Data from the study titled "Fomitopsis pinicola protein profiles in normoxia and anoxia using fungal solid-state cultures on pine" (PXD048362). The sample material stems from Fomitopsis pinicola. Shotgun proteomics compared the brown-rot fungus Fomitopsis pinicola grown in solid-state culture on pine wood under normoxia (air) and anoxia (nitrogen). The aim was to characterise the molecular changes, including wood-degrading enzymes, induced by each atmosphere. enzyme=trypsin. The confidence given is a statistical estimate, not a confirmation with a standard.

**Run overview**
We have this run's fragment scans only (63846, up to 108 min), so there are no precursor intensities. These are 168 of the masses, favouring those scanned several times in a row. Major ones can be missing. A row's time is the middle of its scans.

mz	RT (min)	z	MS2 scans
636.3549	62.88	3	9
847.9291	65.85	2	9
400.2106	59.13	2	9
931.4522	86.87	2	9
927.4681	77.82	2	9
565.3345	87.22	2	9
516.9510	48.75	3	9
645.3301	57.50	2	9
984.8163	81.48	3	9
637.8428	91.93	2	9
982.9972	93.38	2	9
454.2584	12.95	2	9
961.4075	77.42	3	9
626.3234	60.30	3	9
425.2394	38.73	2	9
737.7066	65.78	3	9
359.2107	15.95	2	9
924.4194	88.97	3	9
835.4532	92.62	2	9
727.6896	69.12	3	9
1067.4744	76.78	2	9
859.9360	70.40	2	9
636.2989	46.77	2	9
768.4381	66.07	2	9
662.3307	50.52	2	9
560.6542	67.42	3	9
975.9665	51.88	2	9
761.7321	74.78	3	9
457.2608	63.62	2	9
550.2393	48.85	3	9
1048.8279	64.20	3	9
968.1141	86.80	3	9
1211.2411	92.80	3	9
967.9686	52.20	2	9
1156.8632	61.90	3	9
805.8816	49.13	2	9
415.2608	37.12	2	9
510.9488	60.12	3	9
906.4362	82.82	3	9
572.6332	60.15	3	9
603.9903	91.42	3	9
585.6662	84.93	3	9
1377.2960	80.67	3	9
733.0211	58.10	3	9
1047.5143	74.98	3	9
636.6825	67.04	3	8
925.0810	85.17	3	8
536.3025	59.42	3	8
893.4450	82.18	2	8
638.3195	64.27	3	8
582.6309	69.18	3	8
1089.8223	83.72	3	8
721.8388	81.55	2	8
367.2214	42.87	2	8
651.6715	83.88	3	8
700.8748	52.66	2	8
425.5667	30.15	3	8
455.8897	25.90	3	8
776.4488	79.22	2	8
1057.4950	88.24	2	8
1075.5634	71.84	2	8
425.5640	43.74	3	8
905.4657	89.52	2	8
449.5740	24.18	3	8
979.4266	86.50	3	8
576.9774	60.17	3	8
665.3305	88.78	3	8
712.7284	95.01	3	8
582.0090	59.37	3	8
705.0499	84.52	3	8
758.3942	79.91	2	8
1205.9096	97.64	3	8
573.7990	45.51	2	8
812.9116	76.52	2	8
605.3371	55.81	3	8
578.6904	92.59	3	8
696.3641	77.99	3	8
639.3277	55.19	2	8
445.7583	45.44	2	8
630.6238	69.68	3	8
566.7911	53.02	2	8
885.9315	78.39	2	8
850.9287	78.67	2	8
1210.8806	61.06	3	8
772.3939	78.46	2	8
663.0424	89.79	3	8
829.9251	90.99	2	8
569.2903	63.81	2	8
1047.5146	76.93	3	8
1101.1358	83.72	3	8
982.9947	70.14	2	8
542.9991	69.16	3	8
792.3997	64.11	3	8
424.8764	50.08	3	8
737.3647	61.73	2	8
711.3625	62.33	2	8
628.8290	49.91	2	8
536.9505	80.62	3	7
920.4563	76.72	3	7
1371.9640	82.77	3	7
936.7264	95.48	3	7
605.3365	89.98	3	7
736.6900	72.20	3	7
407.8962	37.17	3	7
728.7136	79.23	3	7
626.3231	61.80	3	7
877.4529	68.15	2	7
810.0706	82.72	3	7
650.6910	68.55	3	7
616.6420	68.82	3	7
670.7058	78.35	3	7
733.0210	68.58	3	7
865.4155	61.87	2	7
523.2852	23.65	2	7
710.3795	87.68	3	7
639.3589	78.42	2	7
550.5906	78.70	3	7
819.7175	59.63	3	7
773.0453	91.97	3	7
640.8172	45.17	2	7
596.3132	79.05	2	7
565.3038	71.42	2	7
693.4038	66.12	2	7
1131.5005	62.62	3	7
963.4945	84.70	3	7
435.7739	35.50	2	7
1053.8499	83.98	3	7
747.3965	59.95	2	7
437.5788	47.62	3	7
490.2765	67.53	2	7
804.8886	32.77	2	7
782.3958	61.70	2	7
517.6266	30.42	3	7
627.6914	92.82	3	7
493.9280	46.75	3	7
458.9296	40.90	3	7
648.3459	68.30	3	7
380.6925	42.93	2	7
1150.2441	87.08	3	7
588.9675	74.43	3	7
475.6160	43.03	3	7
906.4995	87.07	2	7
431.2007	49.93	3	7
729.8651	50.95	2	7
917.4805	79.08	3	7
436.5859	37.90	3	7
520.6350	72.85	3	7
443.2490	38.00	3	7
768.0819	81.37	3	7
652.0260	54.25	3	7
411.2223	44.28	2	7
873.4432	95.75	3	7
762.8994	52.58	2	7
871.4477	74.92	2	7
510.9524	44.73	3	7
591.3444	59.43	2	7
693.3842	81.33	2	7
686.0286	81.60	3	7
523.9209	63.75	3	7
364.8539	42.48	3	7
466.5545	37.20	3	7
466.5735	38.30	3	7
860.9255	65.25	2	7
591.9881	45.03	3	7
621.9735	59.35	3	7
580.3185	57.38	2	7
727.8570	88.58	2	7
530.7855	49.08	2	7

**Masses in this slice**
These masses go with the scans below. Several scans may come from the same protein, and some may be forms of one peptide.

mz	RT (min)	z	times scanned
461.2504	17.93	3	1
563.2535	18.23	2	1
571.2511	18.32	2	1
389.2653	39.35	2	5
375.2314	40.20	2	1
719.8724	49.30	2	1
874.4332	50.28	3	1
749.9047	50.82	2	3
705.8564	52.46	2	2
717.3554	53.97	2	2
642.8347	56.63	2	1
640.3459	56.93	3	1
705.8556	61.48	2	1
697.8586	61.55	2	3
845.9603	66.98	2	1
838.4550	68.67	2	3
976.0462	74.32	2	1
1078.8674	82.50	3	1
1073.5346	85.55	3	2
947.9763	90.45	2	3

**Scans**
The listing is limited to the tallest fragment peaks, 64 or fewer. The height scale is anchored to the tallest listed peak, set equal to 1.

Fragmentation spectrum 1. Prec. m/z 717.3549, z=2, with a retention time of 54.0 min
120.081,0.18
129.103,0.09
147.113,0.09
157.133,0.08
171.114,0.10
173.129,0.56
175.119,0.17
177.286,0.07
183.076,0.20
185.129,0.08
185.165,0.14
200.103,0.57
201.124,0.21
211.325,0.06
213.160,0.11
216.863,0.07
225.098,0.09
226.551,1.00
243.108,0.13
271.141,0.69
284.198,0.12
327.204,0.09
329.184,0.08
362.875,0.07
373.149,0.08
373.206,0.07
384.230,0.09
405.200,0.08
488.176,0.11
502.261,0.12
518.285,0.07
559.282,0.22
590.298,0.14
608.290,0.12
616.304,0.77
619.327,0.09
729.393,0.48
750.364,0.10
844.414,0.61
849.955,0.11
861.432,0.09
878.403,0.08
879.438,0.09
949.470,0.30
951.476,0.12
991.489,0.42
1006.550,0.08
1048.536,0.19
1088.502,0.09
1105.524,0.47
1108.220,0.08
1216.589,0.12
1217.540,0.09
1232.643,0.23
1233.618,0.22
Candidates, best first:
* SLQNFDIGGPTER, 99%
Protein: fumarate hydratase (FOMPIDRAFT_1021913, S8EGJ3, Fomitopsis schrenkii)
Assignments: y1 = 175.119, y4 = 502.261, y5 = 559.282, y6 = 616.304, y7 = 729.393, y8 = 844.414, y9 = 991.489, y10 = 1105.524, b2 = 201.124, b3 = 329.184, b5 = 590.298, y10-17 = 1088.502, y11-18(2+) = 608.290, a2 = 173.129, int(IG) = 171.114, int(QN) = 243.108, immonium F = 120.081
Apparently also in the isolation window: AQALVAQMTLEEK/2 at m/z 716.38, with y1 = 147.113, b2 = 200.103, b3 = 271.141, y3 = 405.200, y4 = 518.285, y5 = 619.327, y6 = 750.364, y8 = 949.470, y9 = 1048.536

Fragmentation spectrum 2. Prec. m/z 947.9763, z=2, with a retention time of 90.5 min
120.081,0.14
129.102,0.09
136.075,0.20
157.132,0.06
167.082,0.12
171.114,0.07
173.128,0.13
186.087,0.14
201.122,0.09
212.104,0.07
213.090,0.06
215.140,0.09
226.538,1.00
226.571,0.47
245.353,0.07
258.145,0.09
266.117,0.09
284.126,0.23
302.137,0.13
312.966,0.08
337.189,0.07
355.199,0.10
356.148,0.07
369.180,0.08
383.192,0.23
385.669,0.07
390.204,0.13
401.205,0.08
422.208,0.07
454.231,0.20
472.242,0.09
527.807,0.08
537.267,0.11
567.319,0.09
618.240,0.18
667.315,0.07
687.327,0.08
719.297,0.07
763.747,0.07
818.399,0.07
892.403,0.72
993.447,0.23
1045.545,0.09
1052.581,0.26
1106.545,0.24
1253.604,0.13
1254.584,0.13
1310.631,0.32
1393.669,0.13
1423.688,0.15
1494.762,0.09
Candidates, best first:
* EATVALGFLTPEEFDQK, 99%
Protein: fumarate hydratase (FOMPIDRAFT_1021913, S8EGJ3, Fomitopsis schrenkii)
Assignments: y3 = 390.204, y4 = 537.267, y7 = 892.403, y8 = 993.447, y9 = 1106.545, y10 = 1253.604, y11 = 1310.631, y12 = 1423.688, y13 = 1494.762, b3 = 302.137, b4 = 401.205, b5 = 472.242, y1-18 = 129.102, y2-17 = 258.145, b3-18 = 284.126, b4-18 = 383.192, b5-18 = 454.231, b6-18 = 567.319, int(VA) = 171.114, int(TV-28) = 173.128, int(TV) = 201.122, int(LT) = 215.140, int(PEE) = 356.148, int(PEEFD) = 618.240, immonium F = 120.081

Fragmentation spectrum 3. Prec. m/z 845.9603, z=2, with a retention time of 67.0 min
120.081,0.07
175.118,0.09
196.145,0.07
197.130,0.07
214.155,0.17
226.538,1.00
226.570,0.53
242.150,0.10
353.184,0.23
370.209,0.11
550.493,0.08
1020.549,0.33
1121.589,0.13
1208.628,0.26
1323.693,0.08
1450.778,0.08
Candidates, best first:
* QIQLSTPSAGVLTGYR, 90%
Protein: Carboxylesterase type B domain-containing protein (FOMPIDRAFT_1044575, S8EPQ9, Fomitopsis schrenkii)
Assignments: y1 = 175.118, y10 = 1020.549, y11 = 1121.589, y12 = 1208.628, b2 = 242.150, b3 = 370.209, b3-17 = 353.184, a2 = 214.155

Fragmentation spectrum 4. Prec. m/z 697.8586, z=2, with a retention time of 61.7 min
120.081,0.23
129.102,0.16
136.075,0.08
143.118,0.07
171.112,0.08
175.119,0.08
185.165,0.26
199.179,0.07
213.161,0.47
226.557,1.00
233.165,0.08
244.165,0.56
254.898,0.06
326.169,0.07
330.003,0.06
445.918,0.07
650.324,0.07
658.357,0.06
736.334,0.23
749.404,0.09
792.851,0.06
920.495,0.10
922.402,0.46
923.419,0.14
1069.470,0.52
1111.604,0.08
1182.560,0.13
Candidates, best first:
* VLIFGESAGGGMTR, 90%
Protein: Carboxylic ester hydrolase (FOMPIDRAFT_129200, S8F890, Fomitopsis schrenkii)
Assignments: y1 = 175.119, y8 = 736.334, y10 = 922.402, y11 = 1069.470, y12 = 1182.560, b2 = 213.161, a2 = 185.165, immonium F = 120.081

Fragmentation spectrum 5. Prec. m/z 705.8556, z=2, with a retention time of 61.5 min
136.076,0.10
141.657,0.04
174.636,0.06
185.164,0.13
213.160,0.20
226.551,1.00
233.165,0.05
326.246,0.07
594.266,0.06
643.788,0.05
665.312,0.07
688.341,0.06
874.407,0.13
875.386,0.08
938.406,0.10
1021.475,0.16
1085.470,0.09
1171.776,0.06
Against scan 4, the neutral mass is about 15.99 Da heavier. The peaks in common include scan 4's b2. Shifted by that mass: scan 4's y10 to 938.406, y11 to 1085.470.
Candidates, best first:
* VLIFGESAGGGM(ox)TR, 90%
Protein: Carboxylic ester hydrolase (FOMPIDRAFT_129200, S8F890, Fomitopsis schrenkii)
Assignments: y6 = 594.266, y7 = 665.312, y10 = 938.406, y11 = 1085.470, b2 = 213.160, b3 = 326.246, y8-64 = 688.341, y10-64 = 874.407, y11-64 = 1021.475, a2 = 185.164

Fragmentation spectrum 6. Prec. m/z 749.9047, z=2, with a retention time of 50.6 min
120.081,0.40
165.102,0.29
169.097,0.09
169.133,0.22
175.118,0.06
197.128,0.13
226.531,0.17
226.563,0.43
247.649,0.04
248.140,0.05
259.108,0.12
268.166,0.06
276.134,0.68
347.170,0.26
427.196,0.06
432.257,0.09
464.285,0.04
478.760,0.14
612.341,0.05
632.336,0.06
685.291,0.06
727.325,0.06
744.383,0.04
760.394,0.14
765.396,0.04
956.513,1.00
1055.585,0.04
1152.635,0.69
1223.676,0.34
Candidates, best first:
* FQAPVPVQAEGTVR, 99%
Protein: Carboxylic ester hydrolase (FOMPIDRAFT_129200, S8F890, Fomitopsis schrenkii)
Assignments: y1 = 175.118, y4 = 432.257, y6 = 632.336, y7 = 760.394, y9 = 956.513, y9(2+) = 478.760, y10 = 1055.585, y11 = 1152.635, y12 = 1223.676, y12(2+) = 612.341, b2 = 276.134, b3 = 347.170, b2-17 = 259.108, b4-17 = 427.196, a2 = 248.140, int(AP) = 169.097, int(PV-28) = 169.133, int(PV) = 197.128, int(APV) = 268.166, immonium F = 120.081

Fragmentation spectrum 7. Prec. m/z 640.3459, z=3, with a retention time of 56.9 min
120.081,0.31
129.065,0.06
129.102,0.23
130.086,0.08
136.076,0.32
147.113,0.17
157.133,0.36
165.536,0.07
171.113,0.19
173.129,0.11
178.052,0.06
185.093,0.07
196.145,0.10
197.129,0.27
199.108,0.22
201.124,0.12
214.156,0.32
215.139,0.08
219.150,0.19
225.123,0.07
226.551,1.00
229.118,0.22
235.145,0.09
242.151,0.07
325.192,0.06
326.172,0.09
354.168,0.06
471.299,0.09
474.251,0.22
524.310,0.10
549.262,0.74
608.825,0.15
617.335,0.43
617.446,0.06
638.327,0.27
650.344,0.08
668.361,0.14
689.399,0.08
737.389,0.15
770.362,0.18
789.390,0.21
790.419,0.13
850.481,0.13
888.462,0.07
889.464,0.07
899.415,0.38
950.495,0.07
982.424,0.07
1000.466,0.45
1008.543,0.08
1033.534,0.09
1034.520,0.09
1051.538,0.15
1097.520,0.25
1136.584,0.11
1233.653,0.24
Candidates, best first:
* QIELTTPGAGTLVGYRDK, 90%
Protein: Carboxylic ester hydrolase (FOMPIDRAFT_129200, S8F890, Fomitopsis schrenkii)
Assignments: y1 = 147.113, y5 = 638.327, y6 = 737.389, y7 = 850.481, y9 = 1008.543, y11 = 1136.584, y12 = 1233.653, y12(2+) = 617.335, b2 = 242.151, y1-18 = 129.102, y1-17 = 130.086, y12-17(2+) = 608.825, b2-17 = 225.123, b3-17 = 354.168, b6-18 = 668.361, b10-18 = 950.495, b11-18 = 1051.538, a2 = 214.156, immonium Y = 136.076
Apparently also in the isolation window: AIPTEMDLTYK/2 at m/z 641.32, with y4 = 524.310, y7 = 899.415, y8 = 1000.466, y9 = 1097.520

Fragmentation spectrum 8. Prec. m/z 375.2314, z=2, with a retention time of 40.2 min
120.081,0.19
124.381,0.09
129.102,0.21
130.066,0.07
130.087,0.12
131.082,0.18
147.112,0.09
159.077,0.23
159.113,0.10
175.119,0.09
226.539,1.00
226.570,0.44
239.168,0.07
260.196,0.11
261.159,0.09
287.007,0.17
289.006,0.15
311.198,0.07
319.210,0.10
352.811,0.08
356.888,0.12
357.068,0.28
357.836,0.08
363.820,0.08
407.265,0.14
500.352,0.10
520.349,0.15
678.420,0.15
Candidates, best first:
* ASALFLK, 99%
Protein: Carboxylesterase type B domain-containing protein (FOMPIDRAFT_1044575, S8EPQ9, Fomitopsis schrenkii)
Assignments: y1 = 147.112, y2 = 260.196, y3 = 407.265, y4 = 520.349, y6 = 678.420, b2 = 159.077, y1-18 = 129.102, y1-17 = 130.087, a2 = 131.082, immonium F = 120.081

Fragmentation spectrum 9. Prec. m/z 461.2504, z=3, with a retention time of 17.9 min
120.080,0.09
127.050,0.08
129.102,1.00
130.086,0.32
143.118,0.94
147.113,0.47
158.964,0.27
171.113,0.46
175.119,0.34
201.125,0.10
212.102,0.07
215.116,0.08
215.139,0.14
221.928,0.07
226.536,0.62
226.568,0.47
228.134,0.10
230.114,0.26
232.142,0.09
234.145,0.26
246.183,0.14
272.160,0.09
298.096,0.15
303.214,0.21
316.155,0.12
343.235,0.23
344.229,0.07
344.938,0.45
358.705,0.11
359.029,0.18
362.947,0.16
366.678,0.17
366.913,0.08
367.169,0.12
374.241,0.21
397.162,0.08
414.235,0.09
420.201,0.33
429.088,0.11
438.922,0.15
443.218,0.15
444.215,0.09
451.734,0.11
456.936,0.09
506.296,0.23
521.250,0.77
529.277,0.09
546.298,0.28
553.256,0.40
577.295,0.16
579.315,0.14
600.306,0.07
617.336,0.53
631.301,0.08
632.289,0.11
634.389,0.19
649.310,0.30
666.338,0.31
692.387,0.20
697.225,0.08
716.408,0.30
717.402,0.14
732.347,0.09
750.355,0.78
Candidates, best first:
* HC(cam)VVGIVANEKR, 99%
Protein: fumarate hydratase (FOMPIDRAFT_1021913, S8EGJ3, Fomitopsis schrenkii)
Assignments: y1 = 175.119, y2 = 303.214, y4 = 546.298, y5 = 617.336, y6 = 716.408, y6(2+) = 358.705, b2 = 298.096, b3 = 397.162, b5 = 553.256, b6 = 666.338, y4-17 = 529.277, y5-17 = 600.306
Apparently also in the isolation window: GITQTGMGR/2 at m/z 460.73, with b2 = 171.113, y2 = 232.142, b3 = 272.160, y4 = 420.201, y5 = 521.250, y6 = 649.310, y7 = 750.355

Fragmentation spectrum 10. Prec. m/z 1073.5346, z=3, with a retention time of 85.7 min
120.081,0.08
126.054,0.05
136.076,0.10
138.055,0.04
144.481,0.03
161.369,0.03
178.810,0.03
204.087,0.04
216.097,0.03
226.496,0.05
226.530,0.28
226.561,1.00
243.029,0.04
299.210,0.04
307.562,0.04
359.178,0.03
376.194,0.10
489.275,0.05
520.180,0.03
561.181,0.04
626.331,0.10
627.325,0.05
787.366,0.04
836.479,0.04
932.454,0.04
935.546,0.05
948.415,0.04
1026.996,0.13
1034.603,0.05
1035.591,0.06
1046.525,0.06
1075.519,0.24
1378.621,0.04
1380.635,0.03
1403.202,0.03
Candidates, best first:
* LLDHFPLVVFQTGSGTQSNMNTNEVISNR, 90%
Protein: fumarate hydratase (FOMPIDRAFT_1021913, S8EGJ3, Fomitopsis schrenkii)
Assignments: y3 = 376.194, y4 = 489.275, y9 = 1046.525, y12 = 1378.621, b5 = 626.331, b7 = 836.479, b8 = 935.546, b9 = 1034.603, immonium F = 120.081

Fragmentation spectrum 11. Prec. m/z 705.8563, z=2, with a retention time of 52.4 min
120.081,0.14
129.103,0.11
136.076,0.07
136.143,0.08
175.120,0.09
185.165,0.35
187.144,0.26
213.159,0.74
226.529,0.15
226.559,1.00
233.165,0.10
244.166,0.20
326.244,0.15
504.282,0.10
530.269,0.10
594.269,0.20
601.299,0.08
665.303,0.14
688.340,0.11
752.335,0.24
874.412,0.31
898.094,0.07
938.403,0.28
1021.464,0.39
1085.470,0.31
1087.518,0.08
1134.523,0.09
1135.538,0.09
The same precursor as scan 5, but 9 min earlier. Shared peaks include that scan's b2, b3, y6, y7, y10 and y11.
Candidates, best first:
* VLIFGESAGGGM(ox)TR, 99%
Protein: Carboxylic ester hydrolase (FOMPIDRAFT_129200, S8F890, Fomitopsis schrenkii)
Assignments: y1 = 175.120, y6 = 594.269, y7 = 665.303, y8 = 752.335, y10 = 938.403, y11 = 1085.470, b2 = 213.159, b3 = 326.244, b12 = 1135.538, y6-64 = 530.269, y8-64 = 688.340, y11-64 = 1021.464, a2 = 185.165, immonium F = 120.081

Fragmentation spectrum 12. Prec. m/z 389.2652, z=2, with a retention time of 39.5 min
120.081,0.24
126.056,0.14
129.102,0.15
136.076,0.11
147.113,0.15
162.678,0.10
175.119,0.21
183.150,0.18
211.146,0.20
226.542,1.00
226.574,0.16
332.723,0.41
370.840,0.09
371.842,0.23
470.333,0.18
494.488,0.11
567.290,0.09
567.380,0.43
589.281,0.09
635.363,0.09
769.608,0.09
Candidates, best first:
* LPPPLIK, 85%
* something unlisted, 15%
Protein: fumarate hydratase (FOMPIDRAFT_1021913, S8EGJ3, Fomitopsis schrenkii)
Assignments: y1 = 147.113, y4 = 470.333, y5 = 567.380, y6(2+) = 332.723, b2 = 211.146, y1-18 = 129.102, a2 = 183.150

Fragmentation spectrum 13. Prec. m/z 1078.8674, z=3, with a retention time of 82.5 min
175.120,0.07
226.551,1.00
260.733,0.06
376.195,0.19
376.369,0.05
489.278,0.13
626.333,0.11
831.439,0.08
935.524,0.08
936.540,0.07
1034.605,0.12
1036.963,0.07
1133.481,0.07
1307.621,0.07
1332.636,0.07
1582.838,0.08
Compared with scan 10, the neutral mass is about 16.00 Da heavier. Recurring here: that scan's b5, b8, b9, y3 and y4.
Candidates, best first:
* LLDHFPLVVFQTGSGTQSNM(ox)NTNEVISNR, 90%
Protein: fumarate hydratase (FOMPIDRAFT_1021913, S8EGJ3, Fomitopsis schrenkii)
Assignments: y1 = 175.120, y3 = 376.195, y4 = 489.278, y7 = 831.439, y11 = 1307.621, b5 = 626.333, b8 = 935.524, b9 = 1034.605

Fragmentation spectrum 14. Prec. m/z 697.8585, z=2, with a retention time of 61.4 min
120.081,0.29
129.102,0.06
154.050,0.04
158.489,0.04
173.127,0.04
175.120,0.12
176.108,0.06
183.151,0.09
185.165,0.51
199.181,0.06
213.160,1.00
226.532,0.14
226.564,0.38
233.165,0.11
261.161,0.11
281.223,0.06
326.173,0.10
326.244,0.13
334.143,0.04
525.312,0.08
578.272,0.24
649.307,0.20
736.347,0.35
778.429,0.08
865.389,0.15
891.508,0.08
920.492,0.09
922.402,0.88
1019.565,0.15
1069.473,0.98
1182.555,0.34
The same precursor as scan 4 and at about the same time. The peaks in common include scan 4's b2, y1, y8, y10, y11 and y12.
Candidates, best first:
* VLIFGESAGGGMTR, 99%
Protein: Carboxylic ester hydrolase (FOMPIDRAFT_129200, S8F890, Fomitopsis schrenkii)
Assignments: y1 = 175.120, y6 = 578.272, y7 = 649.307, y8 = 736.347, y9 = 865.389, y10 = 922.402, y11 = 1069.473, y12 = 1182.555, b2 = 213.160, b3 = 326.244, a2 = 185.165, int(IF-28) = 233.165, int(IF) = 261.161, immonium F = 120.081

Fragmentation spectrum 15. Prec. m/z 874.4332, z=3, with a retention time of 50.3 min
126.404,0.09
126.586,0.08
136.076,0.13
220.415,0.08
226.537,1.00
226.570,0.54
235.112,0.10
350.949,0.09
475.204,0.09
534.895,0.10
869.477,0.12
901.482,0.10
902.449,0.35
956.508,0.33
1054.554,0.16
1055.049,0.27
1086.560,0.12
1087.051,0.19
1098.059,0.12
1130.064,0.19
Candidates, best first:
* YAQSPTGDM(ox)RFQAPVPVQAEGTVR, 60%
* something unlisted, 40%
Protein: Carboxylic ester hydrolase (FOMPIDRAFT_129200, S8F890, Fomitopsis schrenkii), if the peptide is right
Assignments: y9 = 956.508, y16(2+) = 901.482, y20(2+) = 1086.560, y21(2+) = 1130.064, b2 = 235.112, y16-64(2+) = 869.477, y20-64(2+) = 1054.554, immonium Y = 136.076, y20-64(2+) iso1 = 1055.049

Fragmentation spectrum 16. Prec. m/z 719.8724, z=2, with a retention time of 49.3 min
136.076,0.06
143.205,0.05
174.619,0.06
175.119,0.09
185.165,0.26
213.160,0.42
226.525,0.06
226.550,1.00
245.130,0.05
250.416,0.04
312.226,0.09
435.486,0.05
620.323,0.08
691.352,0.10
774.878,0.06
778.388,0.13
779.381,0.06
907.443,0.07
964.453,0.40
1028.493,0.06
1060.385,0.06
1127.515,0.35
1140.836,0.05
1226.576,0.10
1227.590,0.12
Candidates, best first:
* VLVYGESAGGVMTR, 99%
Protein: Carboxylesterase type B domain-containing protein (FOMPIDRAFT_1044575, S8EPQ9, Fomitopsis schrenkii)
Assignments: y1 = 175.119, y6 = 620.323, y7 = 691.352, y8 = 778.388, y9 = 907.443, y10 = 964.453, y11 = 1127.515, y12 = 1226.576, b2 = 213.160, b3 = 312.226, a2 = 185.165, immonium Y = 136.076, y12 iso1 = 1227.590

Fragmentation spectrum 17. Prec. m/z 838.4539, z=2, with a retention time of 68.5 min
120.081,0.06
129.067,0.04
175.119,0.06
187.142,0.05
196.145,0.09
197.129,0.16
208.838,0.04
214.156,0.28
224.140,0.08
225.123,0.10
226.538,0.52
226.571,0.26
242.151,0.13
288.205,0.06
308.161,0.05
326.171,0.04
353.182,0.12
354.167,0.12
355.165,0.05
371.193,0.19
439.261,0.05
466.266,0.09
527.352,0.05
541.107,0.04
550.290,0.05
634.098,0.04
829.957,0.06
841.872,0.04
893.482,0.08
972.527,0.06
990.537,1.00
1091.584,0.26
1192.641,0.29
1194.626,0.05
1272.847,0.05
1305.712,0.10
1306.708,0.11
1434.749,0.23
Against scan 7, the neutral mass is about 243.12 Da lighter. The peaks in common include scan 7's b2. Shifted by that mass: that scan's y11 to 893.482 (y9 here), y12 to 990.537 (y10 here).
Candidates, best first:
* QIELTTPGAGTLVGYR, 90%
Protein: Carboxylic ester hydrolase (FOMPIDRAFT_129200, S8F890, Fomitopsis schrenkii)
Assignments: y1 = 175.119, y9 = 893.482, y10 = 990.537, y11 = 1091.584, y12 = 1192.641, y13 = 1305.712, y14 = 1434.749, b2 = 242.151, b3 = 371.193, y10-18 = 972.527, b2-18 = 224.140, b2-17 = 225.123, b3-18 = 353.182, b3-17 = 354.167, b4-18 = 466.266, a2 = 214.156, parent-17(2+) = 829.957, int(GA) = 129.067, y13 iso1 = 1306.708

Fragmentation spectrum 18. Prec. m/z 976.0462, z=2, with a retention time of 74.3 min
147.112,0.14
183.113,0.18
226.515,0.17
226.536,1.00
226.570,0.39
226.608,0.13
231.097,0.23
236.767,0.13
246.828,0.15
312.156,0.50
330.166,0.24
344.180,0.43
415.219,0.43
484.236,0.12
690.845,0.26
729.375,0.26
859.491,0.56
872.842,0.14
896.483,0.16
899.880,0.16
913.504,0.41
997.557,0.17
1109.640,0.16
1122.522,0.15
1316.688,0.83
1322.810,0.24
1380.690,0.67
Candidates, best first:
* (ac)-STIASQVILHPTVSQSLK, 90%
Protein: Peroxisomal biogenesis factor 11 (FOMPIDRAFT_1027978, S8FSM3, Fomitopsis schrenkii)
Assignments: y1 = 147.112, y8 = 859.491, y10 = 1109.640, b2 = 231.097, b3 = 344.180, b4 = 415.219, b7 = 729.375, b5-18 = 484.236

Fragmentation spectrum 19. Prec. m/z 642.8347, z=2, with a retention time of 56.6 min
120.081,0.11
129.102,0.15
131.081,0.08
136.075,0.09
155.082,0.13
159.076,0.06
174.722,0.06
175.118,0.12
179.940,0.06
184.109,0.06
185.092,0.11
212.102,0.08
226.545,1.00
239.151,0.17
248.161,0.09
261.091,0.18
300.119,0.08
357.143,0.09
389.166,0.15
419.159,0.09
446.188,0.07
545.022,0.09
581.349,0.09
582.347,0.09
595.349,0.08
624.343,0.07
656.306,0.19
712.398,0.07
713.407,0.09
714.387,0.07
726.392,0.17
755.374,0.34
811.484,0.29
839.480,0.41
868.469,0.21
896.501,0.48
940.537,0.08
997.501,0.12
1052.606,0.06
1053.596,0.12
Candidates, best first:
* VRPELMLGPSDA, 90%
Protein: fumarate hydratase (FOMPIDRAFT_1021913, S8EGJ3, Fomitopsis schrenkii)
Assignments: y4 = 389.166, y5 = 446.188, b5 = 595.349, b6 = 726.392, b7 = 839.480, b8 = 896.501, b2-17 = 239.151, a7 = 811.484, int(PSD) = 300.119
Apparently also in the isolation window: SAMEIVGYGMTK/2 at m/z 643.81, with b2 = 159.076, y2 = 248.161, b4 = 419.159, y6 = 656.306, y7 = 755.374, y9 = 997.501

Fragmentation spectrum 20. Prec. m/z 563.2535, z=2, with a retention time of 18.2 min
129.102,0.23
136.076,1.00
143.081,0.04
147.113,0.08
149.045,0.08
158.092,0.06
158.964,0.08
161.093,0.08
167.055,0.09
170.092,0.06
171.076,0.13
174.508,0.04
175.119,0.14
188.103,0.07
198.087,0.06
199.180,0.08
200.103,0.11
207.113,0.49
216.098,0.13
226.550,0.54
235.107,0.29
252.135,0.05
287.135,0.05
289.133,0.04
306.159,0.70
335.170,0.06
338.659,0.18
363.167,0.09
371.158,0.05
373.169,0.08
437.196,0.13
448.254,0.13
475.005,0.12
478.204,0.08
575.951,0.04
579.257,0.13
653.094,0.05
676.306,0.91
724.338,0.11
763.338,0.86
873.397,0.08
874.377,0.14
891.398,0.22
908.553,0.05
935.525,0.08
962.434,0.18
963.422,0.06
Candidates, best first:
* YAQSPTGDMR, 99%
Protein: Carboxylic ester hydrolase (FOMPIDRAFT_129200, S8F890, Fomitopsis schrenkii)
Assignments: y1 = 175.119, y2 = 306.159, y4 = 478.204, y5 = 579.257, y6 = 676.306, y6(2+) = 338.659, y7 = 763.338, y8 = 891.398, y9 = 962.434, b2 = 235.107, b3 = 363.167, y1-17 = 158.092, y2-17 = 289.133, y7-18(2+) = 373.169, y8-18 = 873.397, y8-17 = 874.377, y8-18(2+) = 437.196, a2 = 207.113, a3 = 335.170, int(QS-28) = 188.103, int(QS-18) = 198.087, int(AQ) = 200.103, int(QS) = 216.098, int(AQS) = 287.135, int(PTGD) = 371.158, immonium Y = 136.076

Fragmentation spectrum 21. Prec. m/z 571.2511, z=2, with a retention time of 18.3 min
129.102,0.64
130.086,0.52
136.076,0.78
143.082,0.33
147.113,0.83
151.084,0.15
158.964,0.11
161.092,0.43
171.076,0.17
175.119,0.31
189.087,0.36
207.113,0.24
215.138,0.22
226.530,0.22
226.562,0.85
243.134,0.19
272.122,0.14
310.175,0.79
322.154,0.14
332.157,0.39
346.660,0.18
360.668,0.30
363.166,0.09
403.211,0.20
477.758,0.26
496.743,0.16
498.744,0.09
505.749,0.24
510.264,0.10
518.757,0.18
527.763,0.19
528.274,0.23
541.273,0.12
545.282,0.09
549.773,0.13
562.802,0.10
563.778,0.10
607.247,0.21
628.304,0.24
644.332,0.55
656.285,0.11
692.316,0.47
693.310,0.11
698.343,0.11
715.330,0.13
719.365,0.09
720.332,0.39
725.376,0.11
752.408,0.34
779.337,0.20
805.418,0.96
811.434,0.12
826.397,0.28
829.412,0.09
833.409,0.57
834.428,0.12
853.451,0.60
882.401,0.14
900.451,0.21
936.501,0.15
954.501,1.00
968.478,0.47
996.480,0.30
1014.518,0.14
Compared with scan 20, the neutral mass is about 16.00 Da heavier. The peaks in common include scan 20's b3 and y1. Shifted by that mass, divided by the ion's charge: scan 20's y2 to 322.154, y6(2+) to 346.660, y7 to 779.337.
Candidates, best first:
* YAQSPTGDM(ox)R, 90%
Protein: Carboxylic ester hydrolase (FOMPIDRAFT_129200, S8F890, Fomitopsis schrenkii)
Assignments: y1 = 175.119, y2 = 322.154, y6(2+) = 346.660, y7 = 779.337, b3 = 363.166, y6-64 = 628.304, a2 = 207.113, immonium Y = 136.076

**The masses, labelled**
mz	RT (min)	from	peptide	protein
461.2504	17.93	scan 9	HC(cam)VVGIVANEKR	fumarate hydratase (S8EGJ3)
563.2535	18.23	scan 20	YAQSPTGDMR	Carboxylic ester hydrolase (S8F890)
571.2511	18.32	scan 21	YAQSPTGDM(ox)R	Carboxylic ester hydrolase (S8F890)
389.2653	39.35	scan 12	LPPPLIK	fumarate hydratase (S8EGJ3)
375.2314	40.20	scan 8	ASALFLK	Carboxylesterase type B domain-containing protein (S8EPQ9)
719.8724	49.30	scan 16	VLVYGESAGGVMTR	Carboxylesterase type B domain-containing protein (S8EPQ9)
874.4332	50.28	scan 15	YAQSPTGDM(ox)RFQAPVPVQAEGTVR (uncertain)	Carboxylic ester hydrolase (S8F890), if the peptide is right
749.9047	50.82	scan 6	FQAPVPVQAEGTVR	Carboxylic ester hydrolase (S8F890)
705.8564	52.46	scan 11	VLIFGESAGGGM(ox)TR	Carboxylic ester hydrolase (S8F890)
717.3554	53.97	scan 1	SLQNFDIGGPTER	fumarate hydratase (S8EGJ3)
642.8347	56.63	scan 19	VRPELMLGPSDA	fumarate hydratase (S8EGJ3)
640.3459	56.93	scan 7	QIELTTPGAGTLVGYRDK	Carboxylic ester hydrolase (S8F890)
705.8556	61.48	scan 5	VLIFGESAGGGM(ox)TR	Carboxylic ester hydrolase (S8F890)
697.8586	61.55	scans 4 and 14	VLIFGESAGGGMTR	Carboxylic ester hydrolase (S8F890)
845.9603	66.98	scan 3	QIQLSTPSAGVLTGYR	Carboxylesterase type B domain-containing protein (S8EPQ9)
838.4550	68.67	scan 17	QIELTTPGAGTLVGYR	Carboxylic ester hydrolase (S8F890)
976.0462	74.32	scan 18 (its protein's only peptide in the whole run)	(ac)-STIASQVILHPTVSQSLK	Peroxisomal biogenesis factor 11 (S8FSM3) (rests on one peptide)
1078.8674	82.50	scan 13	LLDHFPLVVFQTGSGTQSNM(ox)NTNEVISNR	fumarate hydratase (S8EGJ3)
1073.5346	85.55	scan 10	LLDHFPLVVFQTGSGTQSNMNTNEVISNR	fumarate hydratase (S8EGJ3)
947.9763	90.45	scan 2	EATVALGFLTPEEFDQK	fumarate hydratase (S8EGJ3)

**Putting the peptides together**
- Scans 1, 2, 9, 10, 12, 13 and 19: 6 peptides of fumarate hydratase (FOMPIDRAFT_1021913, S8EGJ3, Fomitopsis schrenkii). These scans cover residues 31-50, 88-116, 389-400 and 440-468 of its 468 residues.
- Scans 3, 8 and 16: 3 peptides of Carboxylesterase type B domain-containing protein (FOMPIDRAFT_1044575, S8EPQ9, Fomitopsis schrenkii). These scans cover residues 49-55, 167-182 and 362-375 of its 701 residues.
- Scans 4, 5, 6, 7, 11, 14, 17, 20 and 21: 5 peptides of Carboxylic ester hydrolase (FOMPIDRAFT_129200, S8F890, Fomitopsis schrenkii). These scans cover residues 166-183, 193-216 and 360-373 of its 700 residues. Scan 15 may belong here too.